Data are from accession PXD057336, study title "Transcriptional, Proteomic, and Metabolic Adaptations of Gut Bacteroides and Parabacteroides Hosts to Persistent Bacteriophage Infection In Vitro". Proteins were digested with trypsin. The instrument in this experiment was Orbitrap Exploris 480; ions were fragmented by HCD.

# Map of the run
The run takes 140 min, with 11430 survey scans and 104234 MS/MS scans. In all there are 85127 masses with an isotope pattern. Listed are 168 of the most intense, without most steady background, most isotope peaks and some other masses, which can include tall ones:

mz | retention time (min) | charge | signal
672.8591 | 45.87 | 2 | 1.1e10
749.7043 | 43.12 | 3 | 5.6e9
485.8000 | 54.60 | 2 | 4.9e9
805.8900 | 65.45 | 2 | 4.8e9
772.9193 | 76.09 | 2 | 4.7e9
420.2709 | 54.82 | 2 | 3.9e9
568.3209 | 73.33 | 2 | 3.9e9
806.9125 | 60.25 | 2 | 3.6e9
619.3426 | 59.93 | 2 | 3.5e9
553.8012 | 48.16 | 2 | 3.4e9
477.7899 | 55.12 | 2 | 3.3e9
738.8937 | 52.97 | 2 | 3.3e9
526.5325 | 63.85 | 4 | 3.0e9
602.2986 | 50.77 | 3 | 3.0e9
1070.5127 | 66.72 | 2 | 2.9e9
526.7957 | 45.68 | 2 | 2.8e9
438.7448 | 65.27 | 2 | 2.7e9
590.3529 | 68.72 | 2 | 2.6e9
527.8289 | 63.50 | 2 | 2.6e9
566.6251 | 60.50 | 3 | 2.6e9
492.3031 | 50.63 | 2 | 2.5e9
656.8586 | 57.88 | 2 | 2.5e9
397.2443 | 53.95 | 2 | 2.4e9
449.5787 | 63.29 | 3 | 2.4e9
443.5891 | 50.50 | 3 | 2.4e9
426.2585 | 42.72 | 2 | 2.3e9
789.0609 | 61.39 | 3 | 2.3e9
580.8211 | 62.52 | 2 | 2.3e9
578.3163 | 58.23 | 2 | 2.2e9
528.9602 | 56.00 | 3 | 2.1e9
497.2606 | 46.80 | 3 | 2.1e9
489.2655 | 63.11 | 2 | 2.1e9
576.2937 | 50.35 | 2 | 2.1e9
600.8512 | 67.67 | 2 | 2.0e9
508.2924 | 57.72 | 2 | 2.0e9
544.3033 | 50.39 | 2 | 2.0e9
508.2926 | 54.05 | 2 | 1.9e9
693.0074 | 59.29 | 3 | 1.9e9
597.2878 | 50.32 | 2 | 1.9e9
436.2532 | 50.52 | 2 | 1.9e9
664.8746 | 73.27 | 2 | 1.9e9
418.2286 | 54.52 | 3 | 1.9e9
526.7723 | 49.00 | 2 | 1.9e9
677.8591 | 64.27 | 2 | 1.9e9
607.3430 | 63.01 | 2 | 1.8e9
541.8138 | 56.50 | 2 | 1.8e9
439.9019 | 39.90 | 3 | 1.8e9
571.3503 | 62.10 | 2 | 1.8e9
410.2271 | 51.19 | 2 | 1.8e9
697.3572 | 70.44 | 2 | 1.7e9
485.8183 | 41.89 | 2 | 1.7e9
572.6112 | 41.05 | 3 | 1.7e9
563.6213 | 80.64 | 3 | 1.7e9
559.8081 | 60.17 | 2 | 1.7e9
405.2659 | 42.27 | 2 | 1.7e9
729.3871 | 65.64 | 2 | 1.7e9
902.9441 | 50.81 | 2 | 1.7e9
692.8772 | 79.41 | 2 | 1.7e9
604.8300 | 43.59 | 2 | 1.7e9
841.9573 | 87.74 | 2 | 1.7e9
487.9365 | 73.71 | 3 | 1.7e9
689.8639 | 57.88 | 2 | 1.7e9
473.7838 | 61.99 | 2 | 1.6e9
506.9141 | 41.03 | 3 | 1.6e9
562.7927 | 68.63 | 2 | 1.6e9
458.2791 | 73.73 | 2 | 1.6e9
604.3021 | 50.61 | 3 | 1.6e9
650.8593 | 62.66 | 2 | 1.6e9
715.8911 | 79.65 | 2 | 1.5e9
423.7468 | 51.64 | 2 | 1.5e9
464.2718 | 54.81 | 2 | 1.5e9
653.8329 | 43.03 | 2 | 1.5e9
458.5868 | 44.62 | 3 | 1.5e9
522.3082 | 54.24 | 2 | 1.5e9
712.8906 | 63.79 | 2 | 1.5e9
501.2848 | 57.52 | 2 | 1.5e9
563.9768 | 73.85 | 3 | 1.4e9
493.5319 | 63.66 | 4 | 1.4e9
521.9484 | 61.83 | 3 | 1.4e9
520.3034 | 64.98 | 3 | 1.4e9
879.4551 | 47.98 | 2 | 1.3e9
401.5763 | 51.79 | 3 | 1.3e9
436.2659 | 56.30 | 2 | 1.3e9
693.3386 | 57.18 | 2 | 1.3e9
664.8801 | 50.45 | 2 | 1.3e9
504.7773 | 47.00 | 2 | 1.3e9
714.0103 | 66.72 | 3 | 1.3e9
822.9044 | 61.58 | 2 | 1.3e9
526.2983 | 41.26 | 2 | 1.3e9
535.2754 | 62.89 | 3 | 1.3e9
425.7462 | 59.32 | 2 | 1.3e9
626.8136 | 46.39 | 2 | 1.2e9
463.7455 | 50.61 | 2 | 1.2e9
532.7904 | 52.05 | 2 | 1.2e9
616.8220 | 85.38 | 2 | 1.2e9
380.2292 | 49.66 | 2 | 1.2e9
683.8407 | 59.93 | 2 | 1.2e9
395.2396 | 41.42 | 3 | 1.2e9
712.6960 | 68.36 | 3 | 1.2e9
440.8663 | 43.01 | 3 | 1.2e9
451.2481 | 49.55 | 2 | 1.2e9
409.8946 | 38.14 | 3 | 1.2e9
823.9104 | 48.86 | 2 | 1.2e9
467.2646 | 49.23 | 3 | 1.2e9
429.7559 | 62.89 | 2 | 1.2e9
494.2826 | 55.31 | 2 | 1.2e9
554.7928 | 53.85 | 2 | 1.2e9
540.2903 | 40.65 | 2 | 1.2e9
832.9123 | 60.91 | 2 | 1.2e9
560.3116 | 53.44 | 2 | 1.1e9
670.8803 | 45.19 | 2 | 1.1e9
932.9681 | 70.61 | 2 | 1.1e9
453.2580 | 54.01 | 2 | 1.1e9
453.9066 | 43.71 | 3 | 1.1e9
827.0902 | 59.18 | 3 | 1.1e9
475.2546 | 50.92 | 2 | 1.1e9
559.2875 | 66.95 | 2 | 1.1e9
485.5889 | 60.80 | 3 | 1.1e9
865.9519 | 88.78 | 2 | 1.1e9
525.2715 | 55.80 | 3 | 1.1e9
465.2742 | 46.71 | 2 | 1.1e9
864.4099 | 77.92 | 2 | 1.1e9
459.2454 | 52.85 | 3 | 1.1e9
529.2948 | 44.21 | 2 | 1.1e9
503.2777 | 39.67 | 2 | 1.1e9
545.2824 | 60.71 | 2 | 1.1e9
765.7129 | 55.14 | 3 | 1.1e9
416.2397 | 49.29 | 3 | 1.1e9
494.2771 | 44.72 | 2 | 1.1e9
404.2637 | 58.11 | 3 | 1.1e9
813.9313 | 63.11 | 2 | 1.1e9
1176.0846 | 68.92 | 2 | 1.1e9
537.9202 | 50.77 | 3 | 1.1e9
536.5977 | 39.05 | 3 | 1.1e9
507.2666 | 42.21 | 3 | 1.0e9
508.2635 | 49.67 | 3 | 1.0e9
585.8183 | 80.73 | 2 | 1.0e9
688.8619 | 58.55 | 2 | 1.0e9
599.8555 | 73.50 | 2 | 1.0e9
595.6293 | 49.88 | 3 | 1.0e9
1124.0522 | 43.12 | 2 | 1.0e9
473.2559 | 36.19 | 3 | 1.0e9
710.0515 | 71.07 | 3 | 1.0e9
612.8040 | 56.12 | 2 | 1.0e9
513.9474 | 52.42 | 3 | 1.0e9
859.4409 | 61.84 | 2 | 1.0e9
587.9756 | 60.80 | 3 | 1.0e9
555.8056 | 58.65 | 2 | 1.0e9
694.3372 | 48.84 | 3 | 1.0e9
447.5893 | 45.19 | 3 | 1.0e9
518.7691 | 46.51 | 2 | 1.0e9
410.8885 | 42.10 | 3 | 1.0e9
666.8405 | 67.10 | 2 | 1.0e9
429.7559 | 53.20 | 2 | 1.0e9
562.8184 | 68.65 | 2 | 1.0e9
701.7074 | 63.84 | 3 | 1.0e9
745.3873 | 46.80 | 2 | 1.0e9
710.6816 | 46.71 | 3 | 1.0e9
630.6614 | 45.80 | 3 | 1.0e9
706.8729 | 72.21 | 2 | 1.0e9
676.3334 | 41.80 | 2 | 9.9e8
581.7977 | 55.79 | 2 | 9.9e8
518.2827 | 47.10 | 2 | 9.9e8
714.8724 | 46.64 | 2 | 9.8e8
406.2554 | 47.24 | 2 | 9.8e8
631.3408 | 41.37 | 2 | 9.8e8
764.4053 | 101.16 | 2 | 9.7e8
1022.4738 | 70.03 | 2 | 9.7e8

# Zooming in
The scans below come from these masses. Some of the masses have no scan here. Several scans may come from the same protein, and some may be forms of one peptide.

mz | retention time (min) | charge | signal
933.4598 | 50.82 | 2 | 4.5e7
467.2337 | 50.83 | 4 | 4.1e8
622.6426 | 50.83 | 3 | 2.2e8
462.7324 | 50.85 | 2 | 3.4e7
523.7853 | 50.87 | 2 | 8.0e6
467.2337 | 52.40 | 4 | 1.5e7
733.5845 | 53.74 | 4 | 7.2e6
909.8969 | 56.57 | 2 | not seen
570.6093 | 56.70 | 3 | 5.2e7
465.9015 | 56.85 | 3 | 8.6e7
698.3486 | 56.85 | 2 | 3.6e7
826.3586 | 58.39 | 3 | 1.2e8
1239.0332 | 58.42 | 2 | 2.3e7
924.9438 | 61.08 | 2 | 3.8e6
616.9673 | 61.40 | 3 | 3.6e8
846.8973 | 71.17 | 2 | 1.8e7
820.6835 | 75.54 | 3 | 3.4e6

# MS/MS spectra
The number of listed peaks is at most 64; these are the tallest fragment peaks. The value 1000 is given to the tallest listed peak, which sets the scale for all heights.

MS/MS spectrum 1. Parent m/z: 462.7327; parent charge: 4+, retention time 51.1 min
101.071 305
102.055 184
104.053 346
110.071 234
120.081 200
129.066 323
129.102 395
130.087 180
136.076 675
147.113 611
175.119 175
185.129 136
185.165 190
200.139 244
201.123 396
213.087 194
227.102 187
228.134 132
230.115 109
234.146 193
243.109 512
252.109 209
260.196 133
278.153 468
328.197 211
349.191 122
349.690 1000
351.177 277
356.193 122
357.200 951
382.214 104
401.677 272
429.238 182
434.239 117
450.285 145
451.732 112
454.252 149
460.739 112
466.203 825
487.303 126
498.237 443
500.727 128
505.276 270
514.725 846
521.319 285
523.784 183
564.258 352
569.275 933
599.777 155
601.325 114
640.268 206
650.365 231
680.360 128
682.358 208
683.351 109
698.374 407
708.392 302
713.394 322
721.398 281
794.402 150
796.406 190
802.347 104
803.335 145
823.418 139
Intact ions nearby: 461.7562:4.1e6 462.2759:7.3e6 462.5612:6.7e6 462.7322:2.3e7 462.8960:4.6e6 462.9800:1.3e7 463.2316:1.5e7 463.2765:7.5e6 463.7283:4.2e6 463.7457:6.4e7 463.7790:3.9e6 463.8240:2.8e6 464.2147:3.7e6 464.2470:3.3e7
Best candidate: QAD(-18.01)REGYPEVAEAFKR
Certainty: very low
Next best: QADRE(-18.01)GYPEVAEAFKR - very low; QADREGYPE(-18.01)VAEAFKR - very low
Source protein: NADH peroxidase (DW712_01635, A0A139LS77, Bacteroides intestinalis), if the peptide is right
Assignments, taking the likeliest candidate:
101.071  a1
102.055  imm(E)
120.081  imm(F)
136.076  imm(Y)
175.119  y1
401.677  b7^2
450.285  y3
514.725  b9^2
521.319  y4
523.784  y9^2
564.258  b10^2
599.777  b11^2
650.365  y5
721.398  y6
802.347  b7

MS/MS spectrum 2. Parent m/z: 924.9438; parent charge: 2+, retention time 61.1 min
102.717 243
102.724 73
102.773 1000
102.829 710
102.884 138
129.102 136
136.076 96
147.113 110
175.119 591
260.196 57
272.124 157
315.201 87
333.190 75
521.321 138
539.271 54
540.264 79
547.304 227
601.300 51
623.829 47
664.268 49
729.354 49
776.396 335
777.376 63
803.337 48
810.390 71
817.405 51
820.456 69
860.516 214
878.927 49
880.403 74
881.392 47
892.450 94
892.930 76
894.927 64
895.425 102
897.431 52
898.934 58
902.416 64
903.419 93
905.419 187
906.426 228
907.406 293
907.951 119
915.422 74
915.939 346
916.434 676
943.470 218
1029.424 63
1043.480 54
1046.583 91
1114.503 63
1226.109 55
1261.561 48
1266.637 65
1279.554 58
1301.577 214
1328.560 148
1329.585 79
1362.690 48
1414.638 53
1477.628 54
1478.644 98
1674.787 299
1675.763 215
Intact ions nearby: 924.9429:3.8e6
Best candidate: (-17.03)-QADREGYPEVAEAFKR
Certainty: high
Source protein: NADH peroxidase (DW712_01635, A0A139LS77, Bacteroides intestinalis)
Assignments:
136.076  imm(Y)
175.119  y1
272.124  internal AEA
521.321  y4
776.396  y13^2
803.337  b7
820.456  y7
915.939  p-18^2
916.434  p-17^2
1029.424  b9
1046.583  y9
1266.637  y11
1328.560  b12
1674.787  b15

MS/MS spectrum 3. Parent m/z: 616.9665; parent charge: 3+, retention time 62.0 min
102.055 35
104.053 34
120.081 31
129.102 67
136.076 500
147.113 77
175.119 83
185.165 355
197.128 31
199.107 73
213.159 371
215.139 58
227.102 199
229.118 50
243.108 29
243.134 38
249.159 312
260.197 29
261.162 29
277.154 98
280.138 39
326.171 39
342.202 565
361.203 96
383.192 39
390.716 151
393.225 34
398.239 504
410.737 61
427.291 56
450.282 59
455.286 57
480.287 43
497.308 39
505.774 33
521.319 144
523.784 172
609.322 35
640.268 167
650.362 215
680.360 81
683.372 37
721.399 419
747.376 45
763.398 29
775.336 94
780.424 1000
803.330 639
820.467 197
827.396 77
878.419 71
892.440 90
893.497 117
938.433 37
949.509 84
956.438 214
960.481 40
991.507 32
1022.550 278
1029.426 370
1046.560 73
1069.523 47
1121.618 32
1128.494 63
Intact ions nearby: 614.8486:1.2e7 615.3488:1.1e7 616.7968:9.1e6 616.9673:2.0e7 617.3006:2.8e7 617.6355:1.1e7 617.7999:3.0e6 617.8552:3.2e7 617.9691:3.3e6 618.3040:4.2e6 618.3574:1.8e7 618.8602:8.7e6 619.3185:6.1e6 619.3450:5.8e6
Same neutral mass as scan 2, at another charge. The peaks in common include scan 2's b7, b9, y1, y4, y7 and y9.
Best candidate: (-17.03)-QADREGYPEVAEAFKR
Certainty: very high
Source protein: NADH peroxidase (DW712_01635, A0A139LS77, Bacteroides intestinalis)
Assignments:
102.055  imm(E)
120.081  imm(F)
136.076  imm(Y)
175.119  y1
261.162  y4^2
326.171  internal PEV
361.203  y6^2
410.737  y7^2
450.282  y3
521.319  y4
523.784  y9^2
640.268  b6
650.362  y5
721.399  y6
775.336  a7
803.330  b7
820.467  y7
949.509  y8
1029.426  b9
1046.560  y9
1128.494  b10
Likely interfering peptide: YLEM(+15.99)AEGYIK (2+), giving y1 147.113, y2 260.197, b2 277.154, y5 609.322, y6 680.360, y7 827.396, y8 956.438, y9 1069.523

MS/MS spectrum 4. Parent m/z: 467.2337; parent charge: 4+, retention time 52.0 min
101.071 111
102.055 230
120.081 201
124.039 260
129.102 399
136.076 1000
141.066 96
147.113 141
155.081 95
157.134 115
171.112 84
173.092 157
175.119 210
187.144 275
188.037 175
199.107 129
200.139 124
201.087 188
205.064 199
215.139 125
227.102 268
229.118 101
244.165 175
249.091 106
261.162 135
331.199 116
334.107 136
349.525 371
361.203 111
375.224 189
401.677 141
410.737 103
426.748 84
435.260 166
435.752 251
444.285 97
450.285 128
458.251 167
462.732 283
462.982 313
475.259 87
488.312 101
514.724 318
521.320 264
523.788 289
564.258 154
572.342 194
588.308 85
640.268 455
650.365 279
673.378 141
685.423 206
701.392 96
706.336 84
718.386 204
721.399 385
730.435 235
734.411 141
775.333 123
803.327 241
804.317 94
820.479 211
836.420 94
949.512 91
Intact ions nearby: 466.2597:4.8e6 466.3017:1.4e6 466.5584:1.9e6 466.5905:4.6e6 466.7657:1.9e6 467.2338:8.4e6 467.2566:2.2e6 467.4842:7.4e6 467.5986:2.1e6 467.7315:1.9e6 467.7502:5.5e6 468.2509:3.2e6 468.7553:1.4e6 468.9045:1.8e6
Against scan 3, the neutral mass is about 17.03 Da heavier. Shared peaks include scan 3's y4^2, y5, y6, y6^2, y7, y7^2, y8 and y9^2.
Best candidate: QADREGYPEVAEAFKR
Certainty: very high
Source protein: NADH peroxidase (DW712_01635, A0A139LS77, Bacteroides intestinalis)
Assignments:
101.071  a1
102.055  imm(E)
120.081  imm(F)
136.076  imm(Y)
171.112  internal VA
173.092  internal AE-28
175.119  y1
199.107  internal PE-28
201.087  internal AE
227.102  internal PE
229.118  internal EV
261.162  y4^2
349.525  y9^3
361.203  y6^2
401.677  b7-18^2
410.737  y7^2
450.285  y3
462.732  p-18^4
462.982  p-17^4
475.259  y8^2
514.724  b9-18^2
521.320  y4
523.788  y9^2
564.258  b10-18^2
640.268  b6-17
650.365  y5
721.399  y6
803.327  b7-17
820.479  y7
949.512  y8

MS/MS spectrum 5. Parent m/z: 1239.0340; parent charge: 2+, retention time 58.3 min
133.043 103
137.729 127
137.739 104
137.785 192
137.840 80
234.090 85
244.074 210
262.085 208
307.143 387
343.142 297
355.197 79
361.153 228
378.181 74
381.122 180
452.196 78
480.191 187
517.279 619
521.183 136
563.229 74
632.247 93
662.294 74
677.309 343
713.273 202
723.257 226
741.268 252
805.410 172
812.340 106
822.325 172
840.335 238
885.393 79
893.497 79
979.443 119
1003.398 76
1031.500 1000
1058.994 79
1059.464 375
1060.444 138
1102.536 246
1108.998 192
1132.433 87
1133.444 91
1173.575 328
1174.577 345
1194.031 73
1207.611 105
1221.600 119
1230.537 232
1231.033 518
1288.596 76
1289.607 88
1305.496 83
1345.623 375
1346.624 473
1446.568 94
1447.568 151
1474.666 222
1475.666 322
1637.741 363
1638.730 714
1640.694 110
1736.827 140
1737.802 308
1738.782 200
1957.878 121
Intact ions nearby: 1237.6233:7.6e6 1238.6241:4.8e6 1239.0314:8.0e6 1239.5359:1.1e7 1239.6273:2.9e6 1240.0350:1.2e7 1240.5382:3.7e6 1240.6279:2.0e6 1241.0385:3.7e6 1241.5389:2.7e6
Best candidate: C(+57.02)TVC(+57.02)GYVYEGDAAPEKC(+57.02)PLC(+57.02)K
Certainty: very high
Source protein: NADH peroxidase (DW712_01635, A0A139LS77, Bacteroides intestinalis)
Assignments:
133.043  a1
234.090  a2
244.074  b2-18
262.085  b2
307.143  y2
343.142  b3-18
355.197  internal PEK
361.153  b3
381.122  internal C(+57.02)GY
480.191  internal VC(+57.02)GY
517.279  y4
521.183  b4
677.309  y5
713.273  a6
723.257  b6-18
741.268  b6
805.410  y6
812.340  a7
822.325  b7-18
840.335  b7
1003.398  b8
1031.500  y8
1102.536  y9
1132.433  b9
1133.444  b9 iso1
1173.575  y10
1174.577  y10 iso1
1288.596  y11
1289.607  y11 iso1
1345.623  y12
1346.624  y12 iso1
1446.568  b13
1447.568  b13 iso1
1474.666  y13
1475.666  y13 iso1
1637.741  y14
1638.730  y14 iso1

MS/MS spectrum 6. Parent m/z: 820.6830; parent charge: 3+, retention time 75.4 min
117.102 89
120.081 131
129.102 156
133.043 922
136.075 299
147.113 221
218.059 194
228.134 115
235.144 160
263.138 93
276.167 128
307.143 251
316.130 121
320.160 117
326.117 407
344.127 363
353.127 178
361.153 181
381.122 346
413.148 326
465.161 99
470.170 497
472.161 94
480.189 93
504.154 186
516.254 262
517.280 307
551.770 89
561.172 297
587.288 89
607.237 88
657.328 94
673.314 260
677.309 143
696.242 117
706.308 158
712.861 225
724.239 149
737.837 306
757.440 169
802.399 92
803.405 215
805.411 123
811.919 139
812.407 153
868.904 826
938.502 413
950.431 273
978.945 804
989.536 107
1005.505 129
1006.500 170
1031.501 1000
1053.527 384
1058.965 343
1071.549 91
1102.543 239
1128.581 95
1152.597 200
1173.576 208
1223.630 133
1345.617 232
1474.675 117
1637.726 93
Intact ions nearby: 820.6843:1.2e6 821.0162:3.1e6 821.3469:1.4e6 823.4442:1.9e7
Against scan 5, this peptide measures about 17.03 Da lighter. Shared peaks include scan 5's y5, y6, y8, y9, y10, y12, y13 and y14. Shifted by that mass: scan 5's b3 to 344.127, b4 to 504.154, b6 to 724.239.
Best candidate: C(+39.99)TVC(+57.02)GYVYEGDAAPEKC(+57.02)PLC(+57.02)K
Certainty: moderate
Source protein: NADH peroxidase (DW712_01635, A0A139LS77, Bacteroides intestinalis), if the peptide is right
Assignments:
129.102  y1-18
133.043  imm(C(cam))
136.075  imm(Y)
147.113  y1
218.059  internal C(+57.02)G
235.144  internal YV-28
263.138  internal YV
307.143  y2
316.130  a3
320.160  internal GYV
326.117  b3-18
344.127  b3
361.153  internal TVC(+57.02)
381.122  internal C(+57.02)GY
465.161  internal YEGD
480.189  internal VC(+57.02)GY
504.154  b4
516.254  y8^2
517.280  y4
551.770  y9^2
561.172  b5
587.288  y10^2
673.314  y12^2
677.309  y5
696.242  a6
706.308  y18^3
724.239  b6
737.837  y13^2
805.411  y6
868.904  y15^2
950.431  y16^2
978.945  y17^2
1031.501  y8
1058.965  y18^2
1102.543  y9
1173.576  y10
1345.617  y12
1474.675  y13
1637.726  y14

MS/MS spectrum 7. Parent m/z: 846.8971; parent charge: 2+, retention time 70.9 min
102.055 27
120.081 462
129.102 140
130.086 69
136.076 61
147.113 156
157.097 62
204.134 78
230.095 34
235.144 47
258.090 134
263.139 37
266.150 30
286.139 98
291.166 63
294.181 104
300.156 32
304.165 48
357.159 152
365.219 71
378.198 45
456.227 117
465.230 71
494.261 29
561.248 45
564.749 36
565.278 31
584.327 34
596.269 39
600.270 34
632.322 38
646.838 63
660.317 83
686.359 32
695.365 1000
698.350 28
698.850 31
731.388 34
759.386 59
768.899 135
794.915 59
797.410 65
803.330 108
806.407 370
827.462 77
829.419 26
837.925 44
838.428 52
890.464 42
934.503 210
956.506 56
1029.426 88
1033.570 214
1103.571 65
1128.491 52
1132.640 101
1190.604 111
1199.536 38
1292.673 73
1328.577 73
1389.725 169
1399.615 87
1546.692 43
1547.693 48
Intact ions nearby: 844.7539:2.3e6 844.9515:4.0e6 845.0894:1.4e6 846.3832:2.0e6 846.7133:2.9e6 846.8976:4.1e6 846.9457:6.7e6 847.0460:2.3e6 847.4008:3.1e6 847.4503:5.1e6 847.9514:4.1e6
Relative to scan 2, the neutral mass is about 156.09 Da lighter. Shared peaks include that scan's b7, b9 and b12. Moved by the same mass, divided by the ion's charge: that scan's y4 to 365.219 (y3 here), y13^2 to 698.350 (y12^2 here).
Best candidate: (-17.03)-QADREGYPEVAEAFK
Certainty: very high
Source protein: NADH peroxidase (DW712_01635, A0A139LS77, Bacteroides intestinalis)
Assignments:
102.055  imm(E)
120.081  imm(F)
129.102  y1-18
130.086  y1-17
136.076  imm(Y)
147.113  y1
294.181  y2
300.156  internal EVA
365.219  y3
494.261  y4
564.749  b10^2
600.270  b11^2
698.350  y12^2
698.850  y12^2 iso1
803.330  b7
890.464  y8
1029.426  b9
1128.491  b10
1199.536  b11
1328.577  b12
1399.615  b13
1546.692  b14
1547.693  b14 iso1
Likely interfering peptide: VGFPC(+57.02)VVKPLMSSSGK (2+), giving b2 157.097, y2 204.134, y3 291.166, b3 304.165, y4 378.198, y5 465.230, b5 561.248, y6 596.269, b6 660.317, b7 759.386, y8 806.407, y9 934.503, y10 1033.570, y11 1132.640, y12 1292.673, y13 1389.725

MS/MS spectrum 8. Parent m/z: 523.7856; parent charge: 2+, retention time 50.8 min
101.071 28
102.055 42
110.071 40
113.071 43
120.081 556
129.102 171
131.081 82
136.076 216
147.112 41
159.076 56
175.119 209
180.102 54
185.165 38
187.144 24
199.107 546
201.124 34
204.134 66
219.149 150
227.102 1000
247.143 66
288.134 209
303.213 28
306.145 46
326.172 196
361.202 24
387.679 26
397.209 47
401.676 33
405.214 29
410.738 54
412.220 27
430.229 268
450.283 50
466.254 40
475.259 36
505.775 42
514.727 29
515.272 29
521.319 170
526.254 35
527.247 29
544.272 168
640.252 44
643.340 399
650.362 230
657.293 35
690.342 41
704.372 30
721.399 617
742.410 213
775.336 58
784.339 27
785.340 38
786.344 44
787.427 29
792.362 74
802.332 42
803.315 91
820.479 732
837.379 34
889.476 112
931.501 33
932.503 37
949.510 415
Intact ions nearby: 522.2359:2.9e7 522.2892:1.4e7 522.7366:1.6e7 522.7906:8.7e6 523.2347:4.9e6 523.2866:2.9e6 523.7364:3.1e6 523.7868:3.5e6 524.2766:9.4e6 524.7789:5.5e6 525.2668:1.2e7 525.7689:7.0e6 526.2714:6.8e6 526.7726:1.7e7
Relative to scan 4, the neutral mass is about 819.35 Da lighter. Recurring here: that scan's y3, y4, y5, y6, y6^2, y7^2, y8 and y8^2.
Best candidate: PEVAEAFKR
Certainty: very high
Source protein: NADH peroxidase (DW712_01635, A0A139LS77, Bacteroides intestinalis)
Assignments:
102.055  imm(E)
120.081  imm(F)
175.119  y1
199.107  a2
227.102  b2
303.213  y2
326.172  b3
361.202  y6^2
397.209  b4
410.738  y7^2
450.283  y3
466.254  y8-18^2
475.259  y8^2
515.272  p-17^2
521.319  y4
526.254  b5
650.362  y5
704.372  y6-17
721.399  y6
931.501  y8-18
932.503  y8-18 iso1
949.510  y8

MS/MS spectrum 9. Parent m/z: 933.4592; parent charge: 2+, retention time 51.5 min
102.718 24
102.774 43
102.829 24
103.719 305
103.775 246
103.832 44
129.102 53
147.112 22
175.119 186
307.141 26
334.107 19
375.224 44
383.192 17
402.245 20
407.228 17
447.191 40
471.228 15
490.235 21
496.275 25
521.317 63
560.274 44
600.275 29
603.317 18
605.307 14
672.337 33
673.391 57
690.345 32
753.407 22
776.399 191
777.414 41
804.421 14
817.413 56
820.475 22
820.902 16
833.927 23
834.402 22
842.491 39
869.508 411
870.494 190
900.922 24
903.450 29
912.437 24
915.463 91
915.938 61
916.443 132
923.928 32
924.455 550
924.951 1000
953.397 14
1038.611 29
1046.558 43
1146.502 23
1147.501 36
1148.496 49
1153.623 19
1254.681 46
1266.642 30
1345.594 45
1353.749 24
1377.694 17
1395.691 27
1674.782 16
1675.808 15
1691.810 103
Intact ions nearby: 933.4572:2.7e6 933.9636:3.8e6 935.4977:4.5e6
The same neutral mass as scan 4, in a different charge state. Shared peaks include that scan's y1, y4 and y7.
Best candidate: QADREGYPEVAEAFKR
Certainty: very high
Source protein: NADH peroxidase (DW712_01635, A0A139LS77, Bacteroides intestinalis)
Assignments:
175.119  y1
471.228  b4
521.317  y4
600.275  b5
605.307  y10^2
776.399  y13^2
820.475  y7
833.927  y14^2
924.455  p-18^2
924.951  p-17^2
1046.558  y9
1266.642  y11
1345.594  b12
1377.694  y12-18
1395.691  y12
1674.782  b15-17
1691.810  b15

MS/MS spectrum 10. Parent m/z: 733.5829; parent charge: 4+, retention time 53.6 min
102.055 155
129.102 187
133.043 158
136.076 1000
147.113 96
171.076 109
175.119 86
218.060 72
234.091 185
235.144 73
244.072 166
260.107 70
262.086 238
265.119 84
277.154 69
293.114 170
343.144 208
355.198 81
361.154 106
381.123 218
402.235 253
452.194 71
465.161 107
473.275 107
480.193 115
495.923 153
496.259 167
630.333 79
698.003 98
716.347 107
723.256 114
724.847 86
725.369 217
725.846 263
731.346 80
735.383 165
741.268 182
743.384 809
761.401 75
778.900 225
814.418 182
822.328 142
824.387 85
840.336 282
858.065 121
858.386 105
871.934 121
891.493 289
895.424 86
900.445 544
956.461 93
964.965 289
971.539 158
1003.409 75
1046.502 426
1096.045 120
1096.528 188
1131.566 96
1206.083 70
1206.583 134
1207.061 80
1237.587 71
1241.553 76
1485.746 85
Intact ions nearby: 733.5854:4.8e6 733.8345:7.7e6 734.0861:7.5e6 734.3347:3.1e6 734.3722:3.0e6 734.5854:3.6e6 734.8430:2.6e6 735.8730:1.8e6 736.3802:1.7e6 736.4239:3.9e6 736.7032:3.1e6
Relative to scan 5, this peptide measures about 454.25 Da heavier. The peaks in common include scan 5's b2, b3, b6, b7 and b8. Moved by the same mass: that scan's y2 to 761.401 (y7 here), y4 to 971.539 (y9 here), y5 to 1131.566 (y10 here), y8 to 1485.746 (y13 here).
Best candidate: C(+57.02)TVC(+57.02)GYVYEGDAAPEKC(+57.02)PLC(+57.02)KAPASK
Certainty: very high
Source protein: NADH peroxidase (DW712_01635, A0A139LS77, Bacteroides intestinalis)
Assignments:
102.055  imm(E)
129.102  y1-18
133.043  a1
136.076  imm(Y)
147.113  y1
218.060  internal C(+57.02)G
234.091  a2
244.072  b2-18
260.107  internal VC(+57.02)
262.086  b2
265.119  internal YE-28
293.114  internal YE
343.144  b3-18
355.198  internal PEK
361.154  b3
381.123  internal C(+57.02)GY
402.235  y4
465.161  internal YEGD
473.275  y5
480.193  internal VC(+57.02)GY
495.923  y13^3
496.259  y13^3 iso1
630.333  y11^2
698.003  y19^3
723.256  b6-18
725.369  internal PEKC(+57.02)PL
741.268  b6
743.384  y13^2
761.401  y7
778.900  y14^2
814.418  y15^2
822.328  b7-18
840.336  b7
871.934  y16^2
900.445  y17^2
956.461  y18-17^2
964.965  y18^2
971.539  y9
1003.409  b8
1046.502  y19^2
1096.045  y20^2
1131.566  y10
1206.083  y22^2
1206.583  y22^2 iso1
1485.746  y13

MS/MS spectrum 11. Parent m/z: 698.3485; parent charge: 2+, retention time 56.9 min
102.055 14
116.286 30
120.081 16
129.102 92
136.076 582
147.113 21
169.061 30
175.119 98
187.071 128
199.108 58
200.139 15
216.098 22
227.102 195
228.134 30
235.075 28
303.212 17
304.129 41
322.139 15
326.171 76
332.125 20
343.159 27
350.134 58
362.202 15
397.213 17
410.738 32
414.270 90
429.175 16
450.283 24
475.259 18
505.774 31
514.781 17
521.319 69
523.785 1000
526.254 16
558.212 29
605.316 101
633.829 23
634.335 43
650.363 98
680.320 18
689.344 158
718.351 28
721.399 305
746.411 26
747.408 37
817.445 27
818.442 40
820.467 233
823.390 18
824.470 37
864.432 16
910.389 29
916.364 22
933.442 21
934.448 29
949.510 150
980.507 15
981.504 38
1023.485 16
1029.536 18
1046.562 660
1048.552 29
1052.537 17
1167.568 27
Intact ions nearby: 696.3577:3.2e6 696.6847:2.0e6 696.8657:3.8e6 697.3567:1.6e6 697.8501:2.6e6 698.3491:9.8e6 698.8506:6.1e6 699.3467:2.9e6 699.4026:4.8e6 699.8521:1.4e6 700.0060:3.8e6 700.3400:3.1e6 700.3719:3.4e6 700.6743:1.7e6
Against scan 8, the neutral mass is about 349.13 Da heavier. The peaks in common include scan 8's y2, y3, y4, y5, y6, y7^2, y8 and y8^2.
Best candidate: EGYPEVAEAFKR
Certainty: very high
Source protein: NADH peroxidase (DW712_01635, A0A139LS77, Bacteroides intestinalis)
Assignments:
102.055  a1
120.081  imm(F)
136.076  imm(Y)
169.061  b2-18
175.119  y1
187.071  b2
199.108  internal PE-28
227.102  internal PE
303.212  y2
322.139  a3
326.171  internal PEV
332.125  b3-18
350.134  b3
410.738  y7^2
429.175  b4-18
450.283  y3
475.259  y8^2
514.781  y9-18^2
521.319  y4
523.785  y9^2
526.254  internal PEVAE
605.316  y10^2
633.829  y11^2
650.363  y5
689.344  p-18^2
721.399  y6
820.467  y7
949.510  y8
1029.536  y9-17
1046.562  y9
Likely interfering peptide: LNDAYAGVIDQSK (2+), giving y1 147.113, b2 228.134, b3 343.159, y3 362.202, y8 817.445, y9 980.507

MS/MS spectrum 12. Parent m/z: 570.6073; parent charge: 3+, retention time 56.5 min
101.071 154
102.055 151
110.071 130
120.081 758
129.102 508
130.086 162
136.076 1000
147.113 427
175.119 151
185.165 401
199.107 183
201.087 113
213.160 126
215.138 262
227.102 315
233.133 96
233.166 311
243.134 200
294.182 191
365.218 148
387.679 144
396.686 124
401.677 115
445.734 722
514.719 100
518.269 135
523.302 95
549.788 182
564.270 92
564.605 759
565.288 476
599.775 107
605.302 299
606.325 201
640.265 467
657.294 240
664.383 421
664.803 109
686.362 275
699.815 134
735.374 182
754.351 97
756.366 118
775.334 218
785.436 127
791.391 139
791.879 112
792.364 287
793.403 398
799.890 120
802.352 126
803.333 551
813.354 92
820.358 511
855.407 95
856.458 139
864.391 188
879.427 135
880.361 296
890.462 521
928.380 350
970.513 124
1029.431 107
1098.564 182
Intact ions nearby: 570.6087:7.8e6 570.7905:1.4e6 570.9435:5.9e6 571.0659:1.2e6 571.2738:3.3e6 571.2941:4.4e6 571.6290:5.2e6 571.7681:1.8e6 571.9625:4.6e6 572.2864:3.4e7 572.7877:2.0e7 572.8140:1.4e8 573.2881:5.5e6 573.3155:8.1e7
Against scan 7, this peptide measures about 17.02 Da heavier. The peaks in common include scan 7's y1, y2, y3 and y8. Moved by the same mass: scan 7's b7 to 820.358.
Best candidate: QADREGYPEVAEAFK
Certainty: very high
Source protein: NADH peroxidase (DW712_01635, A0A139LS77, Bacteroides intestinalis)
Assignments:
101.071  a1
102.055  imm(E)
120.081  imm(F)
129.102  y1-18
130.086  y1-17
136.076  imm(Y)
147.113  y1
199.107  internal PE-28
201.087  internal AE
227.102  internal PE
294.182  y2
365.218  y3
401.677  b7-18^2
445.734  y8^2
564.605  p-18^3
599.775  b11-18^2
640.265  b6-17
657.294  b6
699.815  b13-18^2
792.364  a7
793.403  y7
802.352  b7-18
803.333  b7-17
820.358  b7
855.407  p^2
890.462  y8
1029.431  b9-17
Likely interfering peptide: IEEELGANAVYGYKR (3+), giving y1 175.119, b2 243.134, y4 523.302, y5 686.362, y8 970.513, y10 1098.564

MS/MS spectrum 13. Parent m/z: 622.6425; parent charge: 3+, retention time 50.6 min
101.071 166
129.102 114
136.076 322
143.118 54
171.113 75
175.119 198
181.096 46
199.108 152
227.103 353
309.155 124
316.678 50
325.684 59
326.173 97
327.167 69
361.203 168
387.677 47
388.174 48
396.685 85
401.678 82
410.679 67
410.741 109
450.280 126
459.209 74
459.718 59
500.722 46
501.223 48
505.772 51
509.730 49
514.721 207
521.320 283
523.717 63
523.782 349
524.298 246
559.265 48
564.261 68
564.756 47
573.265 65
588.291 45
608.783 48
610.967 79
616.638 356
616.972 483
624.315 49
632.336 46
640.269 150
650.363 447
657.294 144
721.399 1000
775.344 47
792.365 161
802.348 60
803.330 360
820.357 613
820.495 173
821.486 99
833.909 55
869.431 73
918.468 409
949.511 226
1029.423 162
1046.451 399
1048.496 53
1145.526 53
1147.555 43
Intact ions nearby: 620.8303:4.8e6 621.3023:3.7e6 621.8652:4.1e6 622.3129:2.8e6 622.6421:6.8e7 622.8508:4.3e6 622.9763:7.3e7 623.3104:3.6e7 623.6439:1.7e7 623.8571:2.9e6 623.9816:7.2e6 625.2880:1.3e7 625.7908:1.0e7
The same neutral mass as scan 4, in a different charge state. Recurring here: that scan's y3, y4, y5, y6, y6^2, y7^2, y8 and y9^2.
Best candidate: QADREGYPEVAEAFKR
Certainty: very high
Source protein: NADH peroxidase (DW712_01635, A0A139LS77, Bacteroides intestinalis)
Assignments:
101.071  a1
136.076  imm(Y)
143.118  internal VA-28
171.113  internal VA
175.119  y1
199.108  internal PE-28
227.103  internal PE
316.678  y5-18^2
325.684  y5^2
326.173  internal PEV
361.203  y6^2
401.678  b7-18^2
410.679  b7^2
410.741  y7^2
450.280  y3
459.209  b8^2
514.721  b9-18^2
521.320  y4
523.782  y9^2
564.261  b10-18^2
564.756  b10-17^2
573.265  b10^2
608.783  b11^2
616.638  p-18^3
616.972  p-17^3
640.269  b6-17
650.363  y5
657.294  b6
721.399  y6
792.365  a7
802.348  b7-18
803.330  b7-17
820.357  b7
833.909  y14^2
869.431  y15^2
949.511  y8
1029.423  b9-17
1046.451  b9
1145.526  b10

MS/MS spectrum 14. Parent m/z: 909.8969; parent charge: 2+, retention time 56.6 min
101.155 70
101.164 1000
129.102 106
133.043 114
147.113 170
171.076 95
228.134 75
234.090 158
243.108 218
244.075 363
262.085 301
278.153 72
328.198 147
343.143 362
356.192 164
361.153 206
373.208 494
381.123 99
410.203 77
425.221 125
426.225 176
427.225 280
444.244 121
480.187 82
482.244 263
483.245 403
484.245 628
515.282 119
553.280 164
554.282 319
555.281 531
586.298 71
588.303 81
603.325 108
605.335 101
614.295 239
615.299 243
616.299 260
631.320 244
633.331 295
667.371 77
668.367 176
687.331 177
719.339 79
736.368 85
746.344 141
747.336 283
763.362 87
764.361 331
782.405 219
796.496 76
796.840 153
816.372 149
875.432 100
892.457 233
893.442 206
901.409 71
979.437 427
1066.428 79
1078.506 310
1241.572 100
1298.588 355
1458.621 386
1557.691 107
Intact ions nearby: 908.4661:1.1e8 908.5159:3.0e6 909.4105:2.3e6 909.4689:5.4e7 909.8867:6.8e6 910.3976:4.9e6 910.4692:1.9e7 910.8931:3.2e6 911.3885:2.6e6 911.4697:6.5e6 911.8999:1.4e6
Against scan 10, the neutral mass is about 1112.52 Da lighter. Recurring here: scan 10's b2, b3 and y1.
Best candidate: C(+57.02)TVC(+57.02)GYVYEGDAAPEK
Certainty: high
Source protein: NADH peroxidase (DW712_01635, A0A139LS77, Bacteroides intestinalis)
Assignments:
129.102  y1-18
133.043  a1
147.113  y1
234.090  a2
244.075  b2-18
262.085  b2
343.143  b3-18
361.153  b3
373.208  y3
381.123  internal C(+57.02)GY
444.244  y4
480.187  internal VC(+57.02)GY
515.282  y5
687.331  y7
816.372  y8
979.437  y9
1078.506  y10
1241.572  y11
1298.588  y12
1458.621  y13
1557.691  y14

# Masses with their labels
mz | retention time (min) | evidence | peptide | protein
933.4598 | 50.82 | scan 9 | QADREGYPEVAEAFKR | NADH peroxidase (A0A139LS77)
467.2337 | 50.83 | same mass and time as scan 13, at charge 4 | QADREGYPEVAEAFKR | NADH peroxidase (A0A139LS77)
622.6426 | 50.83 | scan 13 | QADREGYPEVAEAFKR | NADH peroxidase (A0A139LS77)
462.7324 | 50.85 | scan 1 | QAD(-18.01)REGYPEVAEAFKR (only a guess) | NADH peroxidase (A0A139LS77), if the peptide is right
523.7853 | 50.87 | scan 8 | PEVAEAFKR | NADH peroxidase (A0A139LS77)
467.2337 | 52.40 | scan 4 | QADREGYPEVAEAFKR | NADH peroxidase (A0A139LS77)
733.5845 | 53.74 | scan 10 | C(+57.02)TVC(+57.02)GYVYEGDAAPEKC(+57.02)PLC(+57.02)KAPASK | NADH peroxidase (A0A139LS77)
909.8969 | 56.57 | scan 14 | C(+57.02)TVC(+57.02)GYVYEGDAAPEK | NADH peroxidase (A0A139LS77)
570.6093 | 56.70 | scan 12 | QADREGYPEVAEAFK | NADH peroxidase (A0A139LS77)
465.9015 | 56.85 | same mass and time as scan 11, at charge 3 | EGYPEVAEAFKR | NADH peroxidase (A0A139LS77)
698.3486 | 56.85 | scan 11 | EGYPEVAEAFKR | NADH peroxidase (A0A139LS77)
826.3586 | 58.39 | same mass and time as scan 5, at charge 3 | C(+57.02)TVC(+57.02)GYVYEGDAAPEKC(+57.02)PLC(+57.02)K | NADH peroxidase (A0A139LS77)
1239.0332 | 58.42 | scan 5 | C(+57.02)TVC(+57.02)GYVYEGDAAPEKC(+57.02)PLC(+57.02)K | NADH peroxidase (A0A139LS77)
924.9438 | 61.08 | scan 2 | (-17.03)-QADREGYPEVAEAFKR | NADH peroxidase (A0A139LS77)
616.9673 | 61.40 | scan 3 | (-17.03)-QADREGYPEVAEAFKR | NADH peroxidase (A0A139LS77)
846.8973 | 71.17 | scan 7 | (-17.03)-QADREGYPEVAEAFK | NADH peroxidase (A0A139LS77)
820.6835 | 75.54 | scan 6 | C(+39.99)TVC(+57.02)GYVYEGDAAPEKC(+57.02)PLC(+57.02)K (uncertain) | NADH peroxidase (A0A139LS77), if the peptide is right

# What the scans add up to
- Scans 2, 3, 4, 5, 7, 8, 9, 10, 11, 12, 13 and 14: 7 peptides of NADH peroxidase (DW712_01635, A0A139LS77, Bacteroides intestinalis). These scans cover residues 6-31 and 86-101 of its 185 residues. Scans 1 and 6 may belong here too.